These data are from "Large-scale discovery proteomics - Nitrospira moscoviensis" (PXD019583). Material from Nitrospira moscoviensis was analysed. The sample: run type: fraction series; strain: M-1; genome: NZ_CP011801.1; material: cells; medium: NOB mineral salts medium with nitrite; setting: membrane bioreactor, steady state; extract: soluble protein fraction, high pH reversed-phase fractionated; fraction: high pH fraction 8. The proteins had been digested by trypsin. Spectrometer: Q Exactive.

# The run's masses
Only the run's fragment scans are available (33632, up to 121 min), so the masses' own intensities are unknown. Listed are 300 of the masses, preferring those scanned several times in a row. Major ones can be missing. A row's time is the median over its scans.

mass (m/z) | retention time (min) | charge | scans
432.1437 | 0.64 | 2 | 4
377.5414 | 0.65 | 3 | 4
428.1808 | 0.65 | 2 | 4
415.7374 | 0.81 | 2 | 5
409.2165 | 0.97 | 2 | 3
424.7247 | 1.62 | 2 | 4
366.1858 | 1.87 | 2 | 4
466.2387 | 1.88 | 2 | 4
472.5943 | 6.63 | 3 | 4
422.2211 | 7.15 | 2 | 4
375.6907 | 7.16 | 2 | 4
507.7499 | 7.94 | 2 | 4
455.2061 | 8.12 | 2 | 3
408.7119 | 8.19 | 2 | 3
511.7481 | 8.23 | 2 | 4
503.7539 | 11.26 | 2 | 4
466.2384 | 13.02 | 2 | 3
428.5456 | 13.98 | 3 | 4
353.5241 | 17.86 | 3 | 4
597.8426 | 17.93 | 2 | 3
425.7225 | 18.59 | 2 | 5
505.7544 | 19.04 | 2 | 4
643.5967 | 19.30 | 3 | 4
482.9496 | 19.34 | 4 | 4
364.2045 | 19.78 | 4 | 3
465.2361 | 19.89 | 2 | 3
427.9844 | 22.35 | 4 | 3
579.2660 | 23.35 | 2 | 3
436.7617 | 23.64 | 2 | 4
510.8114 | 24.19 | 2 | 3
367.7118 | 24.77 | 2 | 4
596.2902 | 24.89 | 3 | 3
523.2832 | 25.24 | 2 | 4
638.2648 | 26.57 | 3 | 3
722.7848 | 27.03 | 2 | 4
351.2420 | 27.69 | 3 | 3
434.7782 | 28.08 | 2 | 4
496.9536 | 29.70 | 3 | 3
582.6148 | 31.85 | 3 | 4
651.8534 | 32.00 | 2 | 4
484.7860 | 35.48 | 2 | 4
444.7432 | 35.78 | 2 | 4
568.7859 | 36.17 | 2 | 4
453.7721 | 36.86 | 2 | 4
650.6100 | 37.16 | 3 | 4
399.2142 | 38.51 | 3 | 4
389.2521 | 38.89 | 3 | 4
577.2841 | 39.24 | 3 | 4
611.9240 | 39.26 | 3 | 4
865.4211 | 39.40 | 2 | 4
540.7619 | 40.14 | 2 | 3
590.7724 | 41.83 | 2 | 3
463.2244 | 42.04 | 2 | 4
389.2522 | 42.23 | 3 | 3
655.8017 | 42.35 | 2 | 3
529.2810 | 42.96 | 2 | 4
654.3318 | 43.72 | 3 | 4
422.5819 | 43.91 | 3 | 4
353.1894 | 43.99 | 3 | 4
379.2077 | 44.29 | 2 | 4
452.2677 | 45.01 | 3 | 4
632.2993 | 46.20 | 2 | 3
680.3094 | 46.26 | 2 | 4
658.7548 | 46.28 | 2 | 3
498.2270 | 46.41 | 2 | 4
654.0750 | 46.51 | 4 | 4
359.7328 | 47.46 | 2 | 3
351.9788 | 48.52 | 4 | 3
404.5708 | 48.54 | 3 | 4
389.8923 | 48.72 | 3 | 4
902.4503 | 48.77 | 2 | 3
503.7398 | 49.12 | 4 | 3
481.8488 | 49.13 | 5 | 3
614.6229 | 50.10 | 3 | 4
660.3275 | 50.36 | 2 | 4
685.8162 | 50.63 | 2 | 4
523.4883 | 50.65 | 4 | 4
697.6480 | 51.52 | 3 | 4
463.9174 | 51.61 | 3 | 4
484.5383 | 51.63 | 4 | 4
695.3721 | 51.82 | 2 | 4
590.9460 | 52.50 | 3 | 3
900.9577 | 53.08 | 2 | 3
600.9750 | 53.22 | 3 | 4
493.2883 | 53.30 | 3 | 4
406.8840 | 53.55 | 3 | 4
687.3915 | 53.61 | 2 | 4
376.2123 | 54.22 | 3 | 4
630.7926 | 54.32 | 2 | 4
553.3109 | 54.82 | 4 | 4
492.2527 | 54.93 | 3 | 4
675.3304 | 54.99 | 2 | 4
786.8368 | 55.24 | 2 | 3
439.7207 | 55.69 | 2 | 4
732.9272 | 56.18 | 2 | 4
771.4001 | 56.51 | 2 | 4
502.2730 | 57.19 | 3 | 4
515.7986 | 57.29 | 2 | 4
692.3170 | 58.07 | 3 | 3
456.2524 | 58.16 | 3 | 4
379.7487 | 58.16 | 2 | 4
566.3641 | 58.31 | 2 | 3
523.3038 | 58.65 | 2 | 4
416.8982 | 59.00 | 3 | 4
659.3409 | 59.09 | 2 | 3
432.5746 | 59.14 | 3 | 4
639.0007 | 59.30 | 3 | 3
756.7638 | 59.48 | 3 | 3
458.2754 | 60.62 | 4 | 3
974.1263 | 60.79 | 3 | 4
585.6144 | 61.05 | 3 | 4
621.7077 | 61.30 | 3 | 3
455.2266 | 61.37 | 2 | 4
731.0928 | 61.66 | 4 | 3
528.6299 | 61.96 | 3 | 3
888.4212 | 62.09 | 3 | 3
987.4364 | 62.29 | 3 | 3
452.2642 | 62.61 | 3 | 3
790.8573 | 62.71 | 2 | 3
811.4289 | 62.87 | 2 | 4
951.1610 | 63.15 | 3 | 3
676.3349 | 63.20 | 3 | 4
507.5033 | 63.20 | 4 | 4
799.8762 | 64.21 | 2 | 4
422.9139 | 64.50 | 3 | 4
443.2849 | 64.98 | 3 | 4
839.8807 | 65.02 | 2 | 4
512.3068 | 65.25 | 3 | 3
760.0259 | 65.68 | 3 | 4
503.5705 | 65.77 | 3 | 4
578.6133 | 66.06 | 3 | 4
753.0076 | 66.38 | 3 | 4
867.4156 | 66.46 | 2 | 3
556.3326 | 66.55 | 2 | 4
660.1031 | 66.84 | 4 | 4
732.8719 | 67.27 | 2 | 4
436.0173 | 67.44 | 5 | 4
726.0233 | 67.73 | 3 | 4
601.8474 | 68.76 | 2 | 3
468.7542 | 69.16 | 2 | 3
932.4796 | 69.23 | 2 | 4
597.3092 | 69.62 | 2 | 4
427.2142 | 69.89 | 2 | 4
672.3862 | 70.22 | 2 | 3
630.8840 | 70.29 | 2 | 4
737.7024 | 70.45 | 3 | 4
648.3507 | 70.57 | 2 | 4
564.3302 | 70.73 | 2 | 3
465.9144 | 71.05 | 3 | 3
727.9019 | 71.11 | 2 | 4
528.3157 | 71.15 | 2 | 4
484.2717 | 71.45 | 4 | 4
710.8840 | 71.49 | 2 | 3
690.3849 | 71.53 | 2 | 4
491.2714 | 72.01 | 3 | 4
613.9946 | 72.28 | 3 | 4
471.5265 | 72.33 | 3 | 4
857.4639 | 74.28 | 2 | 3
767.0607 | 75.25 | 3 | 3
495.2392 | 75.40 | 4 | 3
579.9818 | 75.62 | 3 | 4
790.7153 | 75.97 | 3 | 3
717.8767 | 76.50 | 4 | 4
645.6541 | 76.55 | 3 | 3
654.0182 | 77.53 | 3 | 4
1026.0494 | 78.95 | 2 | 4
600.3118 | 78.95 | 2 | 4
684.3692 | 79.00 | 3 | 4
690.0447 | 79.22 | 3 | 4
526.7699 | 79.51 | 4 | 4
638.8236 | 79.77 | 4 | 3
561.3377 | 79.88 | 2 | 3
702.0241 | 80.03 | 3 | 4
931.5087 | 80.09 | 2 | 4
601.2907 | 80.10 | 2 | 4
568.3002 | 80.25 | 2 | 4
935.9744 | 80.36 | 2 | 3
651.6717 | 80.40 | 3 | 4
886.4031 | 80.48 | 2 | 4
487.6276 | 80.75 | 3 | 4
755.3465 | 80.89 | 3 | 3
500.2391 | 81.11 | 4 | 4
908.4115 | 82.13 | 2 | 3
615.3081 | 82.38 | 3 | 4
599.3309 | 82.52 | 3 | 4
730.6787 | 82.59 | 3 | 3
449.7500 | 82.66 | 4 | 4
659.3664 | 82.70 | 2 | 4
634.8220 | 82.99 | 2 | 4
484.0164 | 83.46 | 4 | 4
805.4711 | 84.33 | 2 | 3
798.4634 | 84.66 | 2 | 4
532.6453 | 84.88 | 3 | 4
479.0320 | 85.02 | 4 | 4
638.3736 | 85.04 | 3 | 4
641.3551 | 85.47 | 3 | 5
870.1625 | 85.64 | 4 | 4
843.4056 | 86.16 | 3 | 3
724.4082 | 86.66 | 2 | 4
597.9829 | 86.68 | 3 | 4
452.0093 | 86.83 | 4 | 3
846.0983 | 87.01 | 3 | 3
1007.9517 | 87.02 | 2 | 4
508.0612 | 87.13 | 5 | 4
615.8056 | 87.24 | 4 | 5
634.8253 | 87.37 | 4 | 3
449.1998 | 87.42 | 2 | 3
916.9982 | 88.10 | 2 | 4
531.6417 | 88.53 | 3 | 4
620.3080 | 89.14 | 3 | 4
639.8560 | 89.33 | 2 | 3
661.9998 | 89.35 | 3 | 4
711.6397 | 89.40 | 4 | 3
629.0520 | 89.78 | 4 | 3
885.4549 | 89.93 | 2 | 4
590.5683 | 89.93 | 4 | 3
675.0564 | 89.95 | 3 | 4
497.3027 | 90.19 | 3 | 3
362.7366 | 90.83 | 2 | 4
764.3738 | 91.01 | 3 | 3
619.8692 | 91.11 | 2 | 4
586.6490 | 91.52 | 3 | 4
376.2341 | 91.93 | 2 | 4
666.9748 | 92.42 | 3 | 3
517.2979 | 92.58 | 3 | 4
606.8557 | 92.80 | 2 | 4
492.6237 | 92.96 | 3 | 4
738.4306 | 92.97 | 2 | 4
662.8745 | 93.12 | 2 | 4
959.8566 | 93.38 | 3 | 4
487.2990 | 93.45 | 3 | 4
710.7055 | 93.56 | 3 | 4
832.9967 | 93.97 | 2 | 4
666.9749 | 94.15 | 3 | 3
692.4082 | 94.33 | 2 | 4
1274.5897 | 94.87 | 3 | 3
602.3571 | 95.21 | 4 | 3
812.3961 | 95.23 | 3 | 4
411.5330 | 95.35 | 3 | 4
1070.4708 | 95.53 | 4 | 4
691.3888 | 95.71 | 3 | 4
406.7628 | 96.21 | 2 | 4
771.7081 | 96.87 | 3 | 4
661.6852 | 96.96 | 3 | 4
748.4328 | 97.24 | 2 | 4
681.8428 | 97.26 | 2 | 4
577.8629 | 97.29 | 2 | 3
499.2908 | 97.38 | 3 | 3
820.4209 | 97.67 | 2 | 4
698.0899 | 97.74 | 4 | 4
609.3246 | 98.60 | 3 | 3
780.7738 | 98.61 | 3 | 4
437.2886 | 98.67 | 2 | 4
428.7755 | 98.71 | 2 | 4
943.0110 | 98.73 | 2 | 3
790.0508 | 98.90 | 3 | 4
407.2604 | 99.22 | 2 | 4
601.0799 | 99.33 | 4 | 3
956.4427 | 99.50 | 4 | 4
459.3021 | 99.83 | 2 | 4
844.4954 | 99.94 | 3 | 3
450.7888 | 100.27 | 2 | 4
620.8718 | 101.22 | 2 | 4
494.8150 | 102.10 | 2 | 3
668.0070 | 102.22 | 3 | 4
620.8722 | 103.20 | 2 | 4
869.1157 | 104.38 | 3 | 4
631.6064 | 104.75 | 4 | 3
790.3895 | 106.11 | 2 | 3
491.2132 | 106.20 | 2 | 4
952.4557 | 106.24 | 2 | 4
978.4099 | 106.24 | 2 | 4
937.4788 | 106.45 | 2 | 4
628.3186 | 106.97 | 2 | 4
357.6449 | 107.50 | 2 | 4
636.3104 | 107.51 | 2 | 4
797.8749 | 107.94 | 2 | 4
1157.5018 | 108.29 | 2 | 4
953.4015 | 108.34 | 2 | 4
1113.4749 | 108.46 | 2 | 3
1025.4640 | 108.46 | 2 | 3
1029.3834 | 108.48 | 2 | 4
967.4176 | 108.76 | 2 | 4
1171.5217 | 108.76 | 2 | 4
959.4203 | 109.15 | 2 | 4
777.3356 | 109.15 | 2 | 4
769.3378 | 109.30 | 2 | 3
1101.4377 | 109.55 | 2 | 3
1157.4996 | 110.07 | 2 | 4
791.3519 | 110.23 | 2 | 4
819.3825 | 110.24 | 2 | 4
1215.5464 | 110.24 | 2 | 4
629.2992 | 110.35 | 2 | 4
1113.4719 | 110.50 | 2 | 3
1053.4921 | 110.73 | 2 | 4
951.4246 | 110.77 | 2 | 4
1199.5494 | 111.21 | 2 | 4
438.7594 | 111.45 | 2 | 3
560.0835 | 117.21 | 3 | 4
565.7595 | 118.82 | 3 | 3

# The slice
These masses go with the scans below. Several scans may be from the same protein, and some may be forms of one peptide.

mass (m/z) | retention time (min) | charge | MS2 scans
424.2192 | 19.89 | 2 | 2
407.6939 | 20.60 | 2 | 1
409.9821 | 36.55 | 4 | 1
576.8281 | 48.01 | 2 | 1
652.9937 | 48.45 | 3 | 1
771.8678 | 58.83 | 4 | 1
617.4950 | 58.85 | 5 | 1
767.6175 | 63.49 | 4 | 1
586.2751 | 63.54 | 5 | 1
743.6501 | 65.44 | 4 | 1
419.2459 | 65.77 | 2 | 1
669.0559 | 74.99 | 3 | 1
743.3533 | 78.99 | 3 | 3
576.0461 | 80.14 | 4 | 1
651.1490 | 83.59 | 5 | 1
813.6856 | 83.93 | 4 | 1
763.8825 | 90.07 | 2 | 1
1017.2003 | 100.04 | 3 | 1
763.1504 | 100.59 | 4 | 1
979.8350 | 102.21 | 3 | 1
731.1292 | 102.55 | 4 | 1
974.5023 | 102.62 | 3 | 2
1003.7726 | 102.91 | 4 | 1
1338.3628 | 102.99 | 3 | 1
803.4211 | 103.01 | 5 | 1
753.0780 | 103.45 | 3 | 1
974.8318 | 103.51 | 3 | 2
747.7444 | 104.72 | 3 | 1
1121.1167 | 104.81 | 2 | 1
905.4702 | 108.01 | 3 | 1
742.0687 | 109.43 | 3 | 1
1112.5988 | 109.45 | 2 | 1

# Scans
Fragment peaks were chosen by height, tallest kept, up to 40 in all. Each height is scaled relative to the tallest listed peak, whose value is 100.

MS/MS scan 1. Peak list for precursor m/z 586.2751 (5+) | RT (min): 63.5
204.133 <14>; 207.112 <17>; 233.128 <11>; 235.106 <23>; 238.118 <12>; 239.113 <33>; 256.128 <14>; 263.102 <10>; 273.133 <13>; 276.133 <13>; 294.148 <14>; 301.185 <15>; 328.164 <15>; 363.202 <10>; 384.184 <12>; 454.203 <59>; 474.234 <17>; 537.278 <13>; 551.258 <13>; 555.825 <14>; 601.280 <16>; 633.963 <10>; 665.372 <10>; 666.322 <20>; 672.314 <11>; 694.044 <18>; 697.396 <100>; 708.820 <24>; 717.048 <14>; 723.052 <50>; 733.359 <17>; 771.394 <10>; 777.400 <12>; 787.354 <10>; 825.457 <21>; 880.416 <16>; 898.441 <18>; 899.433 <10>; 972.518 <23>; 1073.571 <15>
ID: THTNPLSFMPSAAGVGSAAAFGHSAEHM[Oxidation]K
Certainty: 0.90
Fragment annotation:
int. PSA-18: 238.118
b2: 239.113
int. PSA: 256.128
b5^2: 276.133
y2: 294.148
b4: 454.203
b5: 551.258
y11^2: 601.280
y14^2: 708.820
b7-18: 733.359
b8: 898.441
b19^2: 899.433

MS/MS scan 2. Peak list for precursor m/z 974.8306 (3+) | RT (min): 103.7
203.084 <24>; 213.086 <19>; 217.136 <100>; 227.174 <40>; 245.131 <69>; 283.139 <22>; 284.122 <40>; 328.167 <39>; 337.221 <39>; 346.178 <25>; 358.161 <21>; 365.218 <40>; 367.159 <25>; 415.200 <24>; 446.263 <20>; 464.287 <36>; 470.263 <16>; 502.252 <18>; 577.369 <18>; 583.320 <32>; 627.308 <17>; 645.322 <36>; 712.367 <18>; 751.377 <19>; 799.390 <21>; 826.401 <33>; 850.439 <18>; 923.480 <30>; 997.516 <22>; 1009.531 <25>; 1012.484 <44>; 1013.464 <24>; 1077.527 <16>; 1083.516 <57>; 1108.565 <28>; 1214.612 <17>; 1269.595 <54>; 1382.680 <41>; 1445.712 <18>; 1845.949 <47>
ID: MLTSPN[Deamidated]ATIFPGPLVLWAWNEHAVEK
Certainty: 0.70
Fragment annotation:
int. PN[Deamidated]: 213.086
a2: 217.136
b2: 245.131
int. PN[Deamidated]A: 284.122
b3-18: 328.167
b3: 346.178
int. PGPL: 365.218
b4-18: 415.200
y4: 446.263
int. PGPLV: 464.287
int. PGPLVL: 577.369
y5: 583.320
int. PN[Deamidated]ATIF: 645.322
y6: 712.367
y7: 826.401
y16^2: 923.480
y8: 1012.484
b10: 1077.527
y9: 1083.516
y10: 1269.595
y11: 1382.680
y16: 1845.949

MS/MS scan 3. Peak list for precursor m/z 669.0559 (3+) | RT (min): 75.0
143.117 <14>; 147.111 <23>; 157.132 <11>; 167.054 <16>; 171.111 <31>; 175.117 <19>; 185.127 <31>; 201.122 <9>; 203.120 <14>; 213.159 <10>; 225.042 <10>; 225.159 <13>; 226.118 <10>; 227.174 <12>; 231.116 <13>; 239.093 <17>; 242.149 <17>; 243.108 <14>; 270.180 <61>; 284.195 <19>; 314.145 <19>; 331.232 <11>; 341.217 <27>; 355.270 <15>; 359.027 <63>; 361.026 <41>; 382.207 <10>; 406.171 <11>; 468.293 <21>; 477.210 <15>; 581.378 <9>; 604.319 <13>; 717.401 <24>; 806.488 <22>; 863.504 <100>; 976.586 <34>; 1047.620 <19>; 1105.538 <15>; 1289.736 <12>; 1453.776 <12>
ID: LGVLAVYGGQAIGPQLHALK
Certainty: 0.99
Fragment annotation:
a2: 143.117
y1: 147.111
int. LA-28: 157.132
b2: 171.111
int. LA: 185.127
int. VL: 213.159
int. PQ: 226.118
int. QL: 242.149
int. GGQ: 243.108
b3: 270.180
int. VLA: 284.195
int. GGQA: 314.145
y3: 331.232
int. GVLA: 341.217
int. YGGQ: 406.171
y4: 468.293
y5: 581.378
y7: 806.488
y8: 863.504
y9: 976.586
y10: 1047.620
y13: 1289.736

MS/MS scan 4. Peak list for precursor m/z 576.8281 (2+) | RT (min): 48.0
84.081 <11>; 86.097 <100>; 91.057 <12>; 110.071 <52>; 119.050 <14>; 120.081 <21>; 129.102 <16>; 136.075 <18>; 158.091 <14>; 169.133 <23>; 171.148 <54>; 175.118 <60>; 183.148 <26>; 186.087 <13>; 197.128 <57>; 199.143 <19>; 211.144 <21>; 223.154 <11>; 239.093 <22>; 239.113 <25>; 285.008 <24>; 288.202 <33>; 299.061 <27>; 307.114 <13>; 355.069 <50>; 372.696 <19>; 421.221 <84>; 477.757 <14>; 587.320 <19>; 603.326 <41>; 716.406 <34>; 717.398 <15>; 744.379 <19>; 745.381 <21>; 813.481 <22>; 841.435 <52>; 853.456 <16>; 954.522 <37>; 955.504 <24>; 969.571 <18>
ID: VVTHIWELR
Certainty: 0.99
Fragment annotation:
imm(L/I): 86.097
imm(H): 110.071
y1-17: 158.091
a2: 171.148
y1: 175.118
b2: 199.143
int. TH: 239.113
y2: 288.202
y7^2: 477.757
y4: 603.326
y5: 716.406
y6: 853.456
y7: 954.522

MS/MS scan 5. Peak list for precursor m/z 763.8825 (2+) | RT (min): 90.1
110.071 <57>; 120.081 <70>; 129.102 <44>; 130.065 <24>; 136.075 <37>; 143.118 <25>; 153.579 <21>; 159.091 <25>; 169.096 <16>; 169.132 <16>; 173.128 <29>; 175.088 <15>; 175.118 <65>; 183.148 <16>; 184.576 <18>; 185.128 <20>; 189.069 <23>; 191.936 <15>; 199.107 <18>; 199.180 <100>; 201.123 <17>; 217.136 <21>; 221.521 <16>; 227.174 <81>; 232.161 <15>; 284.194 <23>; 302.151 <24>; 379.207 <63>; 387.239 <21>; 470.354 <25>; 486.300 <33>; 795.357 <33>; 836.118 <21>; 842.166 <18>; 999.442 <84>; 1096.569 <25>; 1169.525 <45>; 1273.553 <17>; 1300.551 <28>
ID: ILMGLGFTEADFGR
Certainty: 0.90
Fragment annotation:
imm(F): 120.081
y1: 175.118
a2: 199.180
b2: 227.174
int. LMG: 302.151
y3: 379.207
y7: 795.357
y9: 999.442

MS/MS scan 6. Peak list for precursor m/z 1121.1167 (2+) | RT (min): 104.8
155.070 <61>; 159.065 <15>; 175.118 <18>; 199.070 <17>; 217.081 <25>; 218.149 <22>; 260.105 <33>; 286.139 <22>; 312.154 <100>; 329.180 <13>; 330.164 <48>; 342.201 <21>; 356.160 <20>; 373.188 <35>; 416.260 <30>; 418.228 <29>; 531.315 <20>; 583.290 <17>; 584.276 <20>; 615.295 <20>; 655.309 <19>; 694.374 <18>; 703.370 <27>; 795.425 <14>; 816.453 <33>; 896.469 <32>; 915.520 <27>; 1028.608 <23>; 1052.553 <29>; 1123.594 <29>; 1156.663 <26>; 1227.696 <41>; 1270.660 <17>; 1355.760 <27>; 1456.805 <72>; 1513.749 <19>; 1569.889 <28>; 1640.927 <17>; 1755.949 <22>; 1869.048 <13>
ID: QMLLDALTQAQLVLSAEGLAR
Certainty: 0.99
Fragment annotation:
y1: 175.118
b2: 260.105
int. LLD: 342.201
b3-17: 356.160
b3: 373.188
y4: 416.260
b5-18: 583.290
b5-17: 584.276
b6-17: 655.309
y7: 703.370
y8: 816.453
y9: 915.520
y10: 1028.608
y11: 1156.663
y12: 1227.696
y13: 1355.760
y14: 1456.805
y15: 1569.889
y16: 1640.927
y17: 1755.949
y18: 1869.048

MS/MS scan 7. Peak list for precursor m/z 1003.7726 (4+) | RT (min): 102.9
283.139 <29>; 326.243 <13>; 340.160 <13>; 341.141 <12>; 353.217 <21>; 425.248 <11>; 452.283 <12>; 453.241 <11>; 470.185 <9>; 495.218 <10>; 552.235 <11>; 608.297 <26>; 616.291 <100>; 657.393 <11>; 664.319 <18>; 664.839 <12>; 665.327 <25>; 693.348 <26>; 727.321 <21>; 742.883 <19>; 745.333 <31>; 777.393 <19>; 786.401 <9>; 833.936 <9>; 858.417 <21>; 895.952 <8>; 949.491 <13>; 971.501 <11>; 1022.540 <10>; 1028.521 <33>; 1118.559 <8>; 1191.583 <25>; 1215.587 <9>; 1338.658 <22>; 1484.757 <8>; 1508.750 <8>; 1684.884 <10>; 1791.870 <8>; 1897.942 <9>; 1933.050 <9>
ID: IIVPGPAGFHPPSAAQLGVSLPDPGQGLFYGLLEPNEEK
Certainty: 0.90
Fragment annotation:
int. PGQ: 283.139
b3: 326.243
int. PGQG: 340.160
int. PGQGL: 453.241
int. EPNE: 470.185
int. PDPGQ: 495.218
int. PDPGQG: 552.235
y5: 616.291
y6-18: 727.321
y6: 745.333
y7: 858.417
y16^2: 895.952
y8: 971.501
y9: 1028.521
y10: 1191.583
y11: 1338.658
y13: 1508.750

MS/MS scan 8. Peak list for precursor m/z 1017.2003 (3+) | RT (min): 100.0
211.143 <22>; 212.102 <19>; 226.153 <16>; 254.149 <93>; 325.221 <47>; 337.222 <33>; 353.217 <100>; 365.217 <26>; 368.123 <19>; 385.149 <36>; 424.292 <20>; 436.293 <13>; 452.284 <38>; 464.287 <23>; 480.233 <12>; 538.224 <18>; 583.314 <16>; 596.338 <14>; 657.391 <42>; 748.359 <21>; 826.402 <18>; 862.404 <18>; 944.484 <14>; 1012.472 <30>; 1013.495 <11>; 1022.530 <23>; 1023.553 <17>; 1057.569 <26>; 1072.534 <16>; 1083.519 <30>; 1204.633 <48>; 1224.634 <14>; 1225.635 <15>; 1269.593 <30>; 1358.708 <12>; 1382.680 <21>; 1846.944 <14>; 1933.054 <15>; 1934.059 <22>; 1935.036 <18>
ID: KMLTSPNATIFPGPLVLWAWNEHAVEK
Certainty: 0.90
Fragment annotation:
int. PGPL: 365.217
int. PGPLV: 464.287
y5: 583.314
y7: 826.402
b9: 944.484
y8: 1012.472
b10: 1057.569
y9: 1083.519
b11: 1204.633
b22-17^2: 1225.635
y10: 1269.593
b13: 1358.708
y11: 1382.680

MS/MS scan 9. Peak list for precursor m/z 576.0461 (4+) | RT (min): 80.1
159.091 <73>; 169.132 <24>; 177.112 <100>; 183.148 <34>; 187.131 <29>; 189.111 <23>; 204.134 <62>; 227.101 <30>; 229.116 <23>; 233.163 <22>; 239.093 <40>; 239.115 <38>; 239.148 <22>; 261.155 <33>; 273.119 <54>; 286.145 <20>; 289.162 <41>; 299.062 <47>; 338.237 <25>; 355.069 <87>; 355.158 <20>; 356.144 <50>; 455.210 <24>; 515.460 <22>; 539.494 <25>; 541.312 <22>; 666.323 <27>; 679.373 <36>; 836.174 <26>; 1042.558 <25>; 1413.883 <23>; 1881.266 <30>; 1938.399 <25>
ID: IDPEEVINPNHPNLTIWGNK isolated at M+1
Certainty: 0.35
Fragment annotation:
imm(W): 159.091
b2: 229.116
y2: 261.155
b4: 455.210
y9: 1042.558

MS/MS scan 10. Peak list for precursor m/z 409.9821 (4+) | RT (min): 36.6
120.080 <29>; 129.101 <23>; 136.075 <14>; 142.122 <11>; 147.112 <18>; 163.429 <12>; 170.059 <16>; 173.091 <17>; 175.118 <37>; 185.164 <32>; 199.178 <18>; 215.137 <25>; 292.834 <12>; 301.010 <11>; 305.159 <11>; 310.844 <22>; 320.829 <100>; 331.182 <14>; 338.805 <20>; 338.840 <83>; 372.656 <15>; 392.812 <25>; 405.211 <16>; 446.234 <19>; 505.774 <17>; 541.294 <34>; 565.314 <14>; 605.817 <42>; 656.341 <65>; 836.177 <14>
ID: VLLTEASAHLRPSSR
Certainty: 0.90
Fragment annotation:
y1: 175.118
a2: 185.164
y4: 446.234
y9^2: 505.774
y10^2: 541.294
y11^2: 605.817
y12^2: 656.341

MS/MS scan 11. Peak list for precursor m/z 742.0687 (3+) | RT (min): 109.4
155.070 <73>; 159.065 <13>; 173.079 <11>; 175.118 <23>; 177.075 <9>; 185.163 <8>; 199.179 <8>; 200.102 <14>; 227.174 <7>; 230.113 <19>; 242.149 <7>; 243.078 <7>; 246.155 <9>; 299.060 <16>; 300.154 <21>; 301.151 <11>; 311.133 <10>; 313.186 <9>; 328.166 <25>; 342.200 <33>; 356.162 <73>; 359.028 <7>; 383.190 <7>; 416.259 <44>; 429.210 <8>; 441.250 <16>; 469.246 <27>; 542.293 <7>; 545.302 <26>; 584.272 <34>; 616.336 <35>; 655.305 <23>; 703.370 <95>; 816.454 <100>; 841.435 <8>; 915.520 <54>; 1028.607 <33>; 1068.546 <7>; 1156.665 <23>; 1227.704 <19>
Relative to scan 6, the neutral mass is about 17.03 Da lighter. Recurring here: that scan's y1, y4, y7, y8, y9, y10, y11 and y12. Shifted by that mass: scan 6's b2 to 243.078, b3 to 356.162.
ID: [Gln->pyro-Glu]-QMLLDALTQAQLVLSAEGLAR
Certainty: 0.99
Fragment annotation:
y1: 175.118
int. LL-28: 199.179
int. QA: 200.102
int. LL: 227.174
int. TQ: 230.113
int. QL: 242.149
b2: 243.078
y2: 246.155
int. LDA: 300.154
int. TQA: 301.151
int. AQL: 313.186
a3: 328.166
int. LLD: 342.200
b3: 356.162
y4: 416.259
int. TQAQ: 429.210
a4: 441.250
b4: 469.246
y5: 545.302
b5: 584.272
y6: 616.336
b6: 655.305
y7: 703.370
y8: 816.454
y9: 915.520
y10: 1028.607
y11: 1156.665
y12: 1227.704

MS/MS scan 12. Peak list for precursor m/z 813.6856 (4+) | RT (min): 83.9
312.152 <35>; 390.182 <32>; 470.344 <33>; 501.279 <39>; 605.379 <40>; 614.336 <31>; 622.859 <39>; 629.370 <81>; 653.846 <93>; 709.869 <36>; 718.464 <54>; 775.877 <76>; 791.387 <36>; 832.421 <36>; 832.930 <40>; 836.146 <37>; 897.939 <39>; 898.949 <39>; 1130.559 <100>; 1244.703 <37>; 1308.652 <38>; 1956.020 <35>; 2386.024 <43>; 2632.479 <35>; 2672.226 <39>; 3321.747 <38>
ID: VALAHLLLSNPDVLMLDEPTNHLDKPTQR isolated at M+1
Certainty: 0.90
Fragment annotation:
y4: 501.279
b6: 605.379
b12-17^2: 614.336
b12^2: 622.859
y5: 629.370
y11^2: 653.846
y12-17^2: 709.869
b7: 718.464
y13^2: 775.877
y14^2: 832.421
y14^2 iso1: 832.930
y15^2: 897.939
b12: 1244.703

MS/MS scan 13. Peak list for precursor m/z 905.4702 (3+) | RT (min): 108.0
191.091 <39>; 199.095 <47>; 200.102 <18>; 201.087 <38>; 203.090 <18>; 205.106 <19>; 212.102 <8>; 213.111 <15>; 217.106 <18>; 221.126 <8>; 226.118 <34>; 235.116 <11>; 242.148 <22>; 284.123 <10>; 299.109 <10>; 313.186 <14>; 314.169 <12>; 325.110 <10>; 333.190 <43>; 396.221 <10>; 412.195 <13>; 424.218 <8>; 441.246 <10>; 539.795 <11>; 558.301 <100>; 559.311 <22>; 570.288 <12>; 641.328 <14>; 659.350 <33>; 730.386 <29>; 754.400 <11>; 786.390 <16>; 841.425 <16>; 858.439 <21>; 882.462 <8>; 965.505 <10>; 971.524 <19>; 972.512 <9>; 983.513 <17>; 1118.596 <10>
ID: AELQQALQTLAGAAETFLQATPQWK
Certainty: 0.99
Fragment annotation:
int. QA: 200.102
b2: 201.087
int. PQ: 226.118
int. LQ: 242.148
int. QAL: 313.186
b3: 314.169
y2: 333.190
int. PQW: 412.195
b4-18: 424.218
int. LQQA: 441.246
y4: 558.301
b5: 570.288
b6: 641.328
y5: 659.350
y6: 730.386
b7: 754.400
y7-17: 841.425
y7: 858.439
b8: 882.462
b9-18: 965.505
y8: 971.524
b9: 983.513
y9: 1118.596

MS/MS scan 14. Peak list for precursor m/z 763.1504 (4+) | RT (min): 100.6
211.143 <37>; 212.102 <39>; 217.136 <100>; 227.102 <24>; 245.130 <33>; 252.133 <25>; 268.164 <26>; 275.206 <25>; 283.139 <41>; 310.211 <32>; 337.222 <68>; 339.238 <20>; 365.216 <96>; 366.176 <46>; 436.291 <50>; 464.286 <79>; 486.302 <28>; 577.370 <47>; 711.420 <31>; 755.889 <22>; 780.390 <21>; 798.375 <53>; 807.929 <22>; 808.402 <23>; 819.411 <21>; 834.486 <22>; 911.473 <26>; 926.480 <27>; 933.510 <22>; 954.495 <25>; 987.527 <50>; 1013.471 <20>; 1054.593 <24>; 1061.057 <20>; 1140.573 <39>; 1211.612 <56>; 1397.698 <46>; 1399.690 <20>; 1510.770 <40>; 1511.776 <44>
ID: no peptide assigned

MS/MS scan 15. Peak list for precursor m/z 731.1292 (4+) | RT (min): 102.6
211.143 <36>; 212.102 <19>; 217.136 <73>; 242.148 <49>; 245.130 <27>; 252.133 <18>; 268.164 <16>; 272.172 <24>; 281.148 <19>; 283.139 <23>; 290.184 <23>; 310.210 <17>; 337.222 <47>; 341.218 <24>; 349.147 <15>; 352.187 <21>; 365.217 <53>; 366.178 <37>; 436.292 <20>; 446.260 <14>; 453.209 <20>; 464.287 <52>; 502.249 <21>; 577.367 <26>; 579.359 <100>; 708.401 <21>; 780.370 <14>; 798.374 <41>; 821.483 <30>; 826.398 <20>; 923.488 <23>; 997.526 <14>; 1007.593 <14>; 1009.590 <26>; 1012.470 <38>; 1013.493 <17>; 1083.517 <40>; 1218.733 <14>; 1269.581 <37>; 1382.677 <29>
Relative to scan 8, this peptide measures about 128.09 Da lighter. Shared peaks include that scan's y7, y8, y9, y10 and y11.
ID: MLTSPNATIFPGPLVLWAWNEHAVEK
Certainty: 0.90
Fragment annotation:
a2: 217.136
b2: 245.130
int. PGP: 252.133
int. GPL: 268.164
int. PNA: 283.139
int. PLV: 310.210
int. PGPL: 365.217
y4: 446.260
int. PGPLV: 464.287
int. PGPLVL: 577.367
b8-18: 798.374
y7: 826.398
y16^2: 923.488
y8: 1012.470
y9: 1083.517
y10: 1269.581
y11: 1382.677

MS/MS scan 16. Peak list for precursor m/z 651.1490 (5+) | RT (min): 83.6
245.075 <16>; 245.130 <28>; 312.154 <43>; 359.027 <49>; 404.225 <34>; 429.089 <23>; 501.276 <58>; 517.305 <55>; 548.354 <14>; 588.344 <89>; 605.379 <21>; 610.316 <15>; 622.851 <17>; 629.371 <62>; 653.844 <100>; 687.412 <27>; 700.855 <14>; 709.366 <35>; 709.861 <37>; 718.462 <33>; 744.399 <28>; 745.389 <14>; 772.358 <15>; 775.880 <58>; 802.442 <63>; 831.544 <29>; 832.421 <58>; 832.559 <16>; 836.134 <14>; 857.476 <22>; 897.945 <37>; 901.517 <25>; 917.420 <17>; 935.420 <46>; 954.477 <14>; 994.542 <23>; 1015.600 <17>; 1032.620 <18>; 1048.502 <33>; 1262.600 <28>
ID: VALAHLLLSNPDVLMLDEPTNHLDKPTQR isolated at M+1
Certainty: 0.99
Fragment annotation:
int. DE: 245.075
int. LM: 245.130
int. PDV: 312.154
y3: 404.225
y4: 501.276
b6: 605.379
b12^2: 622.851
y5: 629.371
y11^2: 653.844
y12-18^2: 709.366
y12-17^2: 709.861
b7: 718.462
y6: 744.399
y13^2: 775.880
b8: 831.544
y14^2: 832.421
y7: 857.476
y15^2: 897.945
y16^2: 954.477
y8: 994.542
b10-17: 1015.600
b10: 1032.620

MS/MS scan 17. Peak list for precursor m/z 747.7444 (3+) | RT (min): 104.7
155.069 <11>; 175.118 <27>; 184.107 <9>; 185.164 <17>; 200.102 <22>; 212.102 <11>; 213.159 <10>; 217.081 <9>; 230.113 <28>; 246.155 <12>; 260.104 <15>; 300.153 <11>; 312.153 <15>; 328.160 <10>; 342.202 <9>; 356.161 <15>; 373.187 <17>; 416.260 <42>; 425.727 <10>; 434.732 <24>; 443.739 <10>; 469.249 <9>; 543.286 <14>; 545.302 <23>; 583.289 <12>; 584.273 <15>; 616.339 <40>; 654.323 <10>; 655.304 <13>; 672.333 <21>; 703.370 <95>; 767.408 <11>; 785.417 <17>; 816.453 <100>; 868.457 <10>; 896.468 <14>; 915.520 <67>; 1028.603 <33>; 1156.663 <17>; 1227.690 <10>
The same neutral mass as scan 6, at another charge and at about the same time. Recurring here: scan 6's y1, y4, y7, y8, y9, y10, y11 and y12.
ID: QMLLDALTQAQLVLSAEGLAR
Certainty: 0.99
Fragment annotation:
y1: 175.118
int. LV-28: 185.164
int. QA: 200.102
int. TQ-18: 212.102
int. LV: 213.159
int. TQ: 230.113
y2: 246.155
b2: 260.104
int. LDA: 300.153
int. QAQ: 328.160
int. LLD: 342.202
b3-17: 356.161
b3: 373.187
y4: 416.260
b4-17: 469.249
y5: 545.302
b5-18: 583.289
b5-17: 584.273
y6: 616.339
b6-18: 654.323
b6-17: 655.304
b6: 672.333
y7: 703.370
b7-18: 767.408
b7: 785.417
y8: 816.453
b8-18: 868.457
y9: 915.520
y10: 1028.603
y11: 1156.663
y12: 1227.690

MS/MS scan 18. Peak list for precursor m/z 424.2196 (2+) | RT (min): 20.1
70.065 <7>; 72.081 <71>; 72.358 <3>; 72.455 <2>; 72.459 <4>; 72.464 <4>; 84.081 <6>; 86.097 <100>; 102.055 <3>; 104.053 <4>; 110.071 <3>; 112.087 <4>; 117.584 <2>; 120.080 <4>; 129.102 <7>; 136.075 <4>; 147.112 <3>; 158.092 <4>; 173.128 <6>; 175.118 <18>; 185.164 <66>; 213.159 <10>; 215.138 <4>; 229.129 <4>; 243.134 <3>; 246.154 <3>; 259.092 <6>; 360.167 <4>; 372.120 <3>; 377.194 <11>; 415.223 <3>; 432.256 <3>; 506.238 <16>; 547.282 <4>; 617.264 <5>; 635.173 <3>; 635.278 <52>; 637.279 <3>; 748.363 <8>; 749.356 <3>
ID: VIEEMAR
Certainty: 0.99
Fragment annotation:
imm(V): 72.081
imm(L/I): 86.097
imm(E): 102.055
imm(M): 104.053
imm(R-17): 112.087
y1-17: 158.092
y1: 175.118
a2: 185.164
b2: 213.159
int. IE-28: 215.138
y2-17: 229.129
int. IE: 243.134
y2: 246.154
int. EE: 259.092
y3-17: 360.167
y3: 377.194
y4: 506.238
y5-18: 617.264
y5: 635.278
y6: 748.363

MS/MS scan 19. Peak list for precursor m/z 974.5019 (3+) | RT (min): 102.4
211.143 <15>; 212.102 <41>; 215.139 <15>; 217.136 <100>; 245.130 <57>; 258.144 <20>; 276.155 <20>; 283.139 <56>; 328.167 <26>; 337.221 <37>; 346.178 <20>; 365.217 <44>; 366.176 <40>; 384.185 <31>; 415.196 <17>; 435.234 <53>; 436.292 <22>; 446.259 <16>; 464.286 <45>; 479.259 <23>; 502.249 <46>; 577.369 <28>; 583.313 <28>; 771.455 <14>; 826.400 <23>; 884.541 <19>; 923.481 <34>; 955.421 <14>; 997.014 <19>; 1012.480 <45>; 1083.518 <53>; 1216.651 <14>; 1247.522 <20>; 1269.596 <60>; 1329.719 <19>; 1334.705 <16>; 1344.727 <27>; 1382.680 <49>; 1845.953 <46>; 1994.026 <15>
Same neutral mass as scan 15, at another charge and at about the same time. The peaks in common include scan 15's b2, y4, y7, y8, y9, y10, y11 and y16^2.
ID: MLTSPNATIFPGPLVLWAWNEHAVEK
Certainty: 0.90
Fragment annotation:
int. PL: 211.143
int. PN: 212.102
int. LT: 215.139
a2: 217.136
b2: 245.130
y2-18: 258.144
y2: 276.155
int. PNA: 283.139
b3-18: 328.167
b3: 346.178
int. PGPL: 365.217
int. PNAT: 384.185
b4-18: 415.196
y4: 446.259
int. PGPLV: 464.286
int. PGPLVL: 577.369
y5: 583.313
y7: 826.400
y16^2: 923.481
y17^2: 997.014
y8: 1012.480
y9: 1083.518
y10: 1269.596
y11: 1382.680
y16: 1845.953

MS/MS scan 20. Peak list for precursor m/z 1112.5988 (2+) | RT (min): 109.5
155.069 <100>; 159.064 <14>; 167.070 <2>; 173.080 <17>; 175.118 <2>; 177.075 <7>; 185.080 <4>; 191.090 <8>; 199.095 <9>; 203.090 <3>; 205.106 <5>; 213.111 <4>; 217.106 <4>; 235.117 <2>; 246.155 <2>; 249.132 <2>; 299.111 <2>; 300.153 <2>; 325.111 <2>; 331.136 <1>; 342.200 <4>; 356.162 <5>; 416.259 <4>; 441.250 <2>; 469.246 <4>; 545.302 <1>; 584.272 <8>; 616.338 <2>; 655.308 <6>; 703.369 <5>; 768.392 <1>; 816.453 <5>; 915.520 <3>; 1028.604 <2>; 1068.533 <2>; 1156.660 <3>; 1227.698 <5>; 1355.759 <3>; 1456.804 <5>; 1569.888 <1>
The same neutral mass as scan 11, at another charge and at about the same time. Shared peaks include scan 11's y5, y6, y7, y8, y9, y10, y11 and y12.
ID: [Gln->pyro-Glu]-QMLLDALTQAQLVLSAEGLAR
Certainty: 0.99
Fragment annotation:
y1: 175.118
y2: 246.155
int. LDA: 300.153
int. LLD: 342.200
b3: 356.162
y4: 416.259
a4: 441.250
b4: 469.246
y5: 545.302
b5: 584.272
y6: 616.338
b6: 655.308
y7: 703.369
b7: 768.392
y8: 816.453
y9: 915.520
y10: 1028.604
b10: 1068.533
y11: 1156.660
y12: 1227.698
y13: 1355.759
y14: 1456.804
y15: 1569.888

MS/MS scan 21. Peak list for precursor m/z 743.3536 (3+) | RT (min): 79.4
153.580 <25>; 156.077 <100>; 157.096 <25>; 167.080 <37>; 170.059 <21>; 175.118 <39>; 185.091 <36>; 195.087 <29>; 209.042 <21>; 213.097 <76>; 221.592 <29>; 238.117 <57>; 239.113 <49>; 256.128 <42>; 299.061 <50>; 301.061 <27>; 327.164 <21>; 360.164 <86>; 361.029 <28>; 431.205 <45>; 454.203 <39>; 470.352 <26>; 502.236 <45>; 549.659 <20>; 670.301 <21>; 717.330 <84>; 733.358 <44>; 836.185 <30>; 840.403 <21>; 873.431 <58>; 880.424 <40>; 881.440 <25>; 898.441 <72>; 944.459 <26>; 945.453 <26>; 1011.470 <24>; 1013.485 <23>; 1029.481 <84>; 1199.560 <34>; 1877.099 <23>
Against scan 1, this peptide measures about 699.30 Da lighter. Recurring here: scan 1's b2, b4 and b8.
ID: THTNPLSFMPSAAGVGSAAAFGH
Certainty: 0.99
Fragment annotation:
y1: 156.077
int. GV: 157.096
int. PS-18: 167.080
int. PS: 185.091
y2-18: 195.087
y2: 213.097
int. PSA-18: 238.117
b2: 239.113
int. PSA: 256.128
int. PSAA: 327.164
y3: 360.164
y4: 431.205
b4: 454.203
y5: 502.236
y8: 717.330
b7-18: 733.358
y10: 873.431
b8-18: 880.424
b8: 898.441
y11: 944.459
b9-18: 1011.470
b9: 1029.481
y14: 1199.560

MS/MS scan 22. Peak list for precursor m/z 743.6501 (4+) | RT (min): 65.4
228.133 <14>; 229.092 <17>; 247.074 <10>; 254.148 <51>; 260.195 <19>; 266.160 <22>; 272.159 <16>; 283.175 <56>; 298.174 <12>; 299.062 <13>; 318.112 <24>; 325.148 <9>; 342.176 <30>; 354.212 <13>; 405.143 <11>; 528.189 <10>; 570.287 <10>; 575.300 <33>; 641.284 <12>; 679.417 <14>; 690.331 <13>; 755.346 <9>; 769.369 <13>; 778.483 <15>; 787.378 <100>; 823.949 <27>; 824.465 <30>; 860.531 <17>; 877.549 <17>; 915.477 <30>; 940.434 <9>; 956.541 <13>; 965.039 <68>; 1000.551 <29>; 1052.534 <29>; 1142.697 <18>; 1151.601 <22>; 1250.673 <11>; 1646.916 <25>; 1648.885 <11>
ID: no confident match

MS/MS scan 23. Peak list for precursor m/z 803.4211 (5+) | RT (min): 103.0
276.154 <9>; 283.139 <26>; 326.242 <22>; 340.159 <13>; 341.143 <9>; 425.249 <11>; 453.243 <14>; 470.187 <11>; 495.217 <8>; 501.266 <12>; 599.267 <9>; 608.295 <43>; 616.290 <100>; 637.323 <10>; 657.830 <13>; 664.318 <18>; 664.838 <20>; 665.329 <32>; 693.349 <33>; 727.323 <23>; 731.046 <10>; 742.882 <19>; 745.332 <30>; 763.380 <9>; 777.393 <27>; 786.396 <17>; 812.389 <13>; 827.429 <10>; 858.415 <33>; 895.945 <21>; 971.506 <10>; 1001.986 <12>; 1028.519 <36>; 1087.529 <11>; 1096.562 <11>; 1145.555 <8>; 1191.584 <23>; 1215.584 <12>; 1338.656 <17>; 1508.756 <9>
ID: IIVPGPAGFHPPSAAQLGVSLPDPGQGLFYGLLEPNEEK isolated at M+1
Certainty: 0.90
Fragment annotation:
y2: 276.154
int. PGQ: 283.139
b3: 326.242
int. PGQG: 340.159
int. EPN: 341.143
int. PGQGL: 453.243
int. EPNE: 470.187
int. PDPGQ: 495.217
y5-17: 599.267
y5: 616.290
y6-18: 727.323
y6: 745.332
y7: 858.415
y16^2: 895.945
y8: 971.506
y18^2: 1001.986
y9: 1028.519
y10: 1191.584
y11: 1338.656
y13: 1508.756

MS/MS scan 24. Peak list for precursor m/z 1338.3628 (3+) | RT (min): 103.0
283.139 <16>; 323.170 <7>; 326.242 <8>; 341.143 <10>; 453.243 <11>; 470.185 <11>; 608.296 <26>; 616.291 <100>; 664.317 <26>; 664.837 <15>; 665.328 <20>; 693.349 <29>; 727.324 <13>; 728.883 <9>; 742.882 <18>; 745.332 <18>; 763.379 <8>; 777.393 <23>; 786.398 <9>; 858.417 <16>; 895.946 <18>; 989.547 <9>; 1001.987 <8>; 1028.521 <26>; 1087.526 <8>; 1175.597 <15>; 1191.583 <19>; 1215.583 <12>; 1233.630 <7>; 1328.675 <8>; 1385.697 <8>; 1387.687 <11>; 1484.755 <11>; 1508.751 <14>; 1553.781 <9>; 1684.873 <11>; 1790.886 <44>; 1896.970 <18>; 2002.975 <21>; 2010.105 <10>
ID: IIVPGPAGFHPPSAAQLGVSLPDPGQGLFYGLLEPNEEK isolated at M+1
Certainty: 0.90
Fragment annotation:
int. PGQ: 283.139
int. PGPA: 323.170
b3: 326.242
int. EPN: 341.143
int. PGQGL: 453.243
int. EPNE: 470.185
y5: 616.291
y6-18: 727.324
y6: 745.332
y7: 858.417
y16^2: 895.946
b10: 989.547
y18^2: 1001.987
y9: 1028.521
y10: 1191.583
y13: 1508.751
y16: 1790.886
y18: 2002.975
b21: 2010.105

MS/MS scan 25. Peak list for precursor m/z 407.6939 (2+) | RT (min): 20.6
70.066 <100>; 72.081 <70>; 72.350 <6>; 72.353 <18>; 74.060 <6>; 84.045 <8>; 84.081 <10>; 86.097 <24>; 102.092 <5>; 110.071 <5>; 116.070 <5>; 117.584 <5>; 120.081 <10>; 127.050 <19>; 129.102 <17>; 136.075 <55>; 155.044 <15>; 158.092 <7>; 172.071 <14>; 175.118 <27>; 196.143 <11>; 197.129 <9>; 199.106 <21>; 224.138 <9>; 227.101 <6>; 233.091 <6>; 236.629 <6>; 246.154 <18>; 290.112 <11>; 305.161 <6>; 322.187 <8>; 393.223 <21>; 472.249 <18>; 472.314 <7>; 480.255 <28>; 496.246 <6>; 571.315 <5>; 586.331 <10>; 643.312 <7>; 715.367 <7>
ID: GNYSAFR
Certainty: 0.99
Fragment annotation:
imm(F): 120.081
imm(Y): 136.075
b2-17: 155.044
y1-17: 158.092
b2: 172.071
y1: 175.118
y2-17: 305.161
y2: 322.187
y3: 393.223
y4: 480.255
y5: 643.312

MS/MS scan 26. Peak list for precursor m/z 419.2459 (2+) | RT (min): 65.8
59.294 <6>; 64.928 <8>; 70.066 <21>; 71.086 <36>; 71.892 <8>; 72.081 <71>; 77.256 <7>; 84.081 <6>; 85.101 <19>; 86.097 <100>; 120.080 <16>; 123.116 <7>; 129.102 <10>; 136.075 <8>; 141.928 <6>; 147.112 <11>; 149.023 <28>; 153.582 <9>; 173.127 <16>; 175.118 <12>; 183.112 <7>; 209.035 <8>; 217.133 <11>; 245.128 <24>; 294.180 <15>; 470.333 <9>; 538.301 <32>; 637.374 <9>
ID: LSVPFFK
Certainty: 0.95
Fragment annotation:
imm(P): 70.066
imm(V): 72.081
imm(K-17): 84.081
imm(L/I): 86.097
imm(F): 120.080
y1-18: 129.102
y1: 147.112
a2: 173.127
b2-18: 183.112
int. PF-28: 217.133
int. PF: 245.128
y2: 294.180
y4: 538.301
y5: 637.374

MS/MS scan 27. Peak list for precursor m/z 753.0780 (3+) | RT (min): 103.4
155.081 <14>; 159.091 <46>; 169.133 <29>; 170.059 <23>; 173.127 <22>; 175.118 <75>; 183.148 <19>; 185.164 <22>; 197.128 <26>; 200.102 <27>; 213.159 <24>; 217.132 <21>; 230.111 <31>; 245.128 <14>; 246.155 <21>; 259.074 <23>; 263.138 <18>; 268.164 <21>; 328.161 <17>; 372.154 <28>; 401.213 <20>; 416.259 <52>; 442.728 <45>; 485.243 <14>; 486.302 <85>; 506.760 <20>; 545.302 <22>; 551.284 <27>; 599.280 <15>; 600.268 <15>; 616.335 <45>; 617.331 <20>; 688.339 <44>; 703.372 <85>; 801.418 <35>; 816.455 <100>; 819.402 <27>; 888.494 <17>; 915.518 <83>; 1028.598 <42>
Relative to scan 6, this peptide measures about 15.99 Da heavier. Shared peaks include that scan's y1, y4, y7, y8, y9 and y10.
ID: QM[Oxidation]LLDALTQAQLVLSAEGLAR
Certainty: 0.99
Fragment annotation:
y1: 175.118
int. LV-28: 185.164
int. QA: 200.102
int. LV: 213.159
int. TQ: 230.111
y2: 246.155
b2-17: 259.074
int. QAQ: 328.161
b3-17: 372.154
y4: 416.259
b4-17: 485.243
y5: 545.302
b5-18: 599.280
b5-17: 600.268
y6: 616.335
b6: 688.339
y7: 703.372
b7: 801.418
y8: 816.455
y9: 915.518
y10: 1028.598

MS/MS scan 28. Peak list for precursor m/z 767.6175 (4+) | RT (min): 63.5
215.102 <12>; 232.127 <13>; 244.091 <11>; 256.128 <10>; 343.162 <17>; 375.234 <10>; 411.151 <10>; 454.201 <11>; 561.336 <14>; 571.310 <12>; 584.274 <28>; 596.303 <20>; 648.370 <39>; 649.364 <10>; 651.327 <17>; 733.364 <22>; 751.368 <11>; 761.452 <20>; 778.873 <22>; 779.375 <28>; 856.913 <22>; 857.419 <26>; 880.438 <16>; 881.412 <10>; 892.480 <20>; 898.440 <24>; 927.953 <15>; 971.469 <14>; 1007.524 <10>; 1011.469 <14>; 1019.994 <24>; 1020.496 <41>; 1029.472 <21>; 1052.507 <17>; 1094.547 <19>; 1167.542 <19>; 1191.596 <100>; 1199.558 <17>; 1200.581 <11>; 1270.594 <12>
Against scan 21, the neutral mass is about 839.40 Da heavier. Shared peaks include that scan's b4, b8 and b9. Shifted by that mass: that scan's y2 to 1052.507 (y9 here), y3 to 1199.558 (y10 here), y4 to 1270.594 (y11 here).
ID: THTNPLSFMPSAAGVGSAAAFGHSAEHMKR
Certainty: 0.90
Fragment annotation:
int. PSA: 256.128
b4: 454.201
y4: 571.310
b7-18: 733.364
b7: 751.368
y15^2: 778.873
y15^2 iso1: 779.375
y17^2: 856.913
y17^2 iso1: 857.419
b8-18: 880.438
b8-17: 881.412
b8: 898.440
y19^2: 927.953
y20^2: 971.469
b9-18: 1011.469
y21^2: 1019.994
y21^2 iso1: 1020.496
b9: 1029.472
y9: 1052.507
y10: 1199.558
y11: 1270.594
Probable second peptide in the scan: VDQPSDMLSSVTVR [z=2] - b2 215.102, b3 343.162, y3 375.234, y5 561.336, y7 761.452, y10 1094.547, y11 1191.596

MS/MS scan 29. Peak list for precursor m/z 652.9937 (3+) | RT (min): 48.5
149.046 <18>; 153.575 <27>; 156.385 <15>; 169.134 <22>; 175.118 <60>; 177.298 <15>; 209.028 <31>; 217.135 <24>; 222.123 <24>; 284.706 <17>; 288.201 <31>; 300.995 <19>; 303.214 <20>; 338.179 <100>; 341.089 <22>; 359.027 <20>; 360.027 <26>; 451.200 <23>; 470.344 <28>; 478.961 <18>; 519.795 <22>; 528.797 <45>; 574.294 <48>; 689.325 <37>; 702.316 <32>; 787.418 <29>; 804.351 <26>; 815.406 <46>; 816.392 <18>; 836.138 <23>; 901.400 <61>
ID: VREEMGIKLPDN[Deamidated]GENVR
Certainty: 0.90
Fragment annotation:
y1: 175.118
y8^2: 451.200
b9-18^2: 519.795
b9^2: 528.797
y5: 574.294
y6: 689.325
b6: 702.316
y7: 804.351
b7: 815.406
y8: 901.400

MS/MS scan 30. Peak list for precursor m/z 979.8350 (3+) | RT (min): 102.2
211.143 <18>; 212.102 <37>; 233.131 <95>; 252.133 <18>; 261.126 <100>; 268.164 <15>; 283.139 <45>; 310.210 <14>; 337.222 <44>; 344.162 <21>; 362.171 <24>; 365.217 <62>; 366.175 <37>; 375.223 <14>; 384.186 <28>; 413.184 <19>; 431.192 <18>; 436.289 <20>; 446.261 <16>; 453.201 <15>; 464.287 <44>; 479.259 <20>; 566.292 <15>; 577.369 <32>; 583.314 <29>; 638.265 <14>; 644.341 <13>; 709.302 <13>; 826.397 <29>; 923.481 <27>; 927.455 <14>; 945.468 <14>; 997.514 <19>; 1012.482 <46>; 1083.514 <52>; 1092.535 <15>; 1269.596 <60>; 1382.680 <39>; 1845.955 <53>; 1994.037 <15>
Against scan 15, this peptide measures about 16.00 Da heavier. The peaks in common include scan 15's y4, y7, y8, y9, y10, y11 and y16^2. Shifted by that mass: that scan's b2 to 261.126.
ID: M[Oxidation]LTSPNATIFPGPLVLWAWNEHAVEK
Certainty: 0.90
Fragment annotation:
int. PL: 211.143
int. PN: 212.102
a2: 233.131
int. PGP: 252.133
b2: 261.126
int. GPL: 268.164
int. PNA: 283.139
int. PLV: 310.210
b3-18: 344.162
b3: 362.171
int. PGPL: 365.217
y3: 375.223
int. PNAT: 384.186
b4-18: 431.192
y4: 446.261
int. PGPLV: 464.287
y5-17: 566.292
int. PGPLVL: 577.369
y5: 583.314
int. PNATIF: 644.341
y7: 826.397
y16^2: 923.481
b9-18: 927.455
b9: 945.468
y8: 1012.482
y9: 1083.514
b10: 1092.535
y10: 1269.596
y11: 1382.680
y16: 1845.955

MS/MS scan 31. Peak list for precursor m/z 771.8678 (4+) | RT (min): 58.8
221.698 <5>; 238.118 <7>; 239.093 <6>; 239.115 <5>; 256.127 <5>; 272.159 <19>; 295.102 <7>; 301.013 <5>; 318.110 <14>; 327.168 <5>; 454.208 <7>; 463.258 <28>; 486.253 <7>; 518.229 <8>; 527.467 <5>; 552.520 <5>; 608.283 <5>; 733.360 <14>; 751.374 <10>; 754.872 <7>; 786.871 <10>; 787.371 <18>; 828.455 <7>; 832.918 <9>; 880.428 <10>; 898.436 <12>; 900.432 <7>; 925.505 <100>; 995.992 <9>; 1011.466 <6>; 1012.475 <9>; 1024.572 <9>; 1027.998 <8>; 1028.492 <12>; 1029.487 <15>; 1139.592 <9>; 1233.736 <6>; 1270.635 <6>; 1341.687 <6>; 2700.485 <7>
ID: THTNPLSFMPSAAGVGSAAAFGHSAEHM[Oxidation]KR isolated at M+1
Certainty: 0.90
Fragment annotation:
int. PSA-18: 238.118
b2: 239.115
int. PSA: 256.127
int. PSAA: 327.168
b4: 454.208
y10^2: 608.283
b7-18: 733.360
b7: 751.374
y15-64^2: 754.872
y15^2: 786.871
y15^2 iso1: 787.371
b8-18: 880.428
b8: 898.436
y18^2: 900.432
y21-64^2: 995.992
y8: 1011.466
b9-17: 1012.475
y21^2: 1027.998
b22-17^2: 1028.492
b9: 1029.487

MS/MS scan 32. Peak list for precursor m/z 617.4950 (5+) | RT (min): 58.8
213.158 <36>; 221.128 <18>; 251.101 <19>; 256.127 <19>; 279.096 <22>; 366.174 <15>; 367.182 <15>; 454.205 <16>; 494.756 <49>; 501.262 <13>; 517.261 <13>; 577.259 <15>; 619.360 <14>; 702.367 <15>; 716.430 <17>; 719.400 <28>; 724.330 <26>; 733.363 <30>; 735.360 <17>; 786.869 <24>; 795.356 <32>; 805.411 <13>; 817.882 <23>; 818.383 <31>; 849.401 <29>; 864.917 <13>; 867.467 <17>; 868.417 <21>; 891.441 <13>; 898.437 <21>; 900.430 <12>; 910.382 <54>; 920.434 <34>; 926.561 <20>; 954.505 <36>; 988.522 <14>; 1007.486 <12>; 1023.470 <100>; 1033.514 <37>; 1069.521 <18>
Against scan 28, this peptide measures about 16.00 Da heavier. Shared peaks include that scan's b4 and b8. Shifted by that mass, divided by the ion's charge: that scan's y15^2 to 786.869, y17^2 to 864.917.
ID: THTNPLSFMPSAAGVGSAAAFGHSAEHM[Oxidation]KR
Certainty: 0.60
Fragment annotation:
b7-18^2: 367.182
b4: 454.205
b7-18: 733.363
y15^2: 786.869
y17^2: 864.917
y18-18^2: 891.441
b8: 898.437
y18^2: 900.430

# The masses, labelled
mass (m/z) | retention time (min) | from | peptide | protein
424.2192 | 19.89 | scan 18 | VIEEMAR | forD
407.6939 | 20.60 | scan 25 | GNYSAFR | Putative ABC-type transport system, ATPase component (A0A0K2GHL6)
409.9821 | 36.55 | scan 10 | VLLTEASAHLRPSSR | Putative ABC-type transport system, ATPase component (A0A0K2GHL6)
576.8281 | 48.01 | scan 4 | VVTHIWELR | Putative ABC-type transport system, ATPase component (A0A0K2GHL6)
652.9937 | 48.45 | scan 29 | VREEMGIKLPDN[Deamidated]GENVR | forD
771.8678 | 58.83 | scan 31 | THTNPLSFMPSAAGVGSAAAFGHSAEHM[Oxidation]KR isolated at M+1 | forD
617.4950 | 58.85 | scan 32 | THTNPLSFMPSAAGVGSAAAFGHSAEHM[Oxidation]KR (uncertain) | forD, if the peptide is right
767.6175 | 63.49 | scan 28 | THTNPLSFMPSAAGVGSAAAFGHSAEHMKR | forD
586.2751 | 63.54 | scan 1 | THTNPLSFMPSAAGVGSAAAFGHSAEHM[Oxidation]K | forD
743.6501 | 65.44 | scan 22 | no label | -
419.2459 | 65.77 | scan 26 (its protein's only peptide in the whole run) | LSVPFFK | mraY (rests on one peptide)
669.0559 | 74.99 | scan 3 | LGVLAVYGGQAIGPQLHALK | deaD
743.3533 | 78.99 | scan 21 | THTNPLSFMPSAAGVGSAAAFGH | forD
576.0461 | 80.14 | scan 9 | IDPEEVINPNHPNLTIWGNK isolated at M+1 (only a guess) | forD, if the peptide is right
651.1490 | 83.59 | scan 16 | VALAHLLLSNPDVLMLDEPTNHLDKPTQR isolated at M+1 | Putative ABC-type transport system, ATPase component (A0A0K2GHL6)
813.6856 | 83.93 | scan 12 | VALAHLLLSNPDVLMLDEPTNHLDKPTQR isolated at M+1 | Putative ABC-type transport system, ATPase component (A0A0K2GHL6)
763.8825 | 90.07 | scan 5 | ILMGLGFTEADFGR | Putative ABC-type transport system, ATPase component (A0A0K2GHL6)
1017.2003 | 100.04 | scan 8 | KMLTSPNATIFPGPLVLWAWNEHAVEK | forD
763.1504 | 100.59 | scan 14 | no label | -
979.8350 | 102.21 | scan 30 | M[Oxidation]LTSPNATIFPGPLVLWAWNEHAVEK | forD
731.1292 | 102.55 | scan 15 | MLTSPNATIFPGPLVLWAWNEHAVEK | forD
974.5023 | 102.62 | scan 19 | MLTSPNATIFPGPLVLWAWNEHAVEK | forD
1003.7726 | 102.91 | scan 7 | IIVPGPAGFHPPSAAQLGVSLPDPGQGLFYGLLEPNEEK | forD
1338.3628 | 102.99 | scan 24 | IIVPGPAGFHPPSAAQLGVSLPDPGQGLFYGLLEPNEEK isolated at M+1 | forD
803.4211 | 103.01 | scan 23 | IIVPGPAGFHPPSAAQLGVSLPDPGQGLFYGLLEPNEEK isolated at M+1 | forD
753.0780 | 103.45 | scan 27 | QM[Oxidation]LLDALTQAQLVLSAEGLAR | Uncharacterized protein (A0A0K2GCE6)
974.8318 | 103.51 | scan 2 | MLTSPN[Deamidated]ATIFPGPLVLWAWNEHAVEK (uncertain) | forD, if the peptide is right
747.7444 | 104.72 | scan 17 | QMLLDALTQAQLVLSAEGLAR | Uncharacterized protein (A0A0K2GCE6)
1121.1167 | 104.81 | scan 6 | QMLLDALTQAQLVLSAEGLAR | Uncharacterized protein (A0A0K2GCE6)
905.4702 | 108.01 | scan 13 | AELQQALQTLAGAAETFLQATPQWK | Uncharacterized protein (A0A0K2GCE6)
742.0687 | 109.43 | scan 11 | [Gln->pyro-Glu]-QMLLDALTQAQLVLSAEGLAR | Uncharacterized protein (A0A0K2GCE6)
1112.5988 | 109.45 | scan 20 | [Gln->pyro-Glu]-QMLLDALTQAQLVLSAEGLAR | Uncharacterized protein (A0A0K2GCE6)

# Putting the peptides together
- Scans 1, 7, 8, 15, 18, 19, 21, 23, 24, 28, 29, 30 and 31: 8 peptides of 2-oxoglutarate:ferredoxin oxidoreductase delta subunit (forD, A0A0K2G932). These scans cover residues 13-85, 196-212 and 225-254 of its 256 residues. Scans 2, 9 and 32 may belong here too.
- Scans 4, 5, 10, 12, 16 and 25: 5 peptides of Putative ABC-type transport system, ATPase component (NITMOv2_4056, A0A0K2GHL6). These scans cover residues 15-29, 98-111, 124-152, 178-186 and 195-201 of its 613 residues.
- Scans 6, 11, 13, 17, 20 and 27: 2 peptides of Uncharacterized protein (NITMOv2_2214, A0A0K2GCE6). These scans cover residues 42-66 and 73-93 of its 93 residues.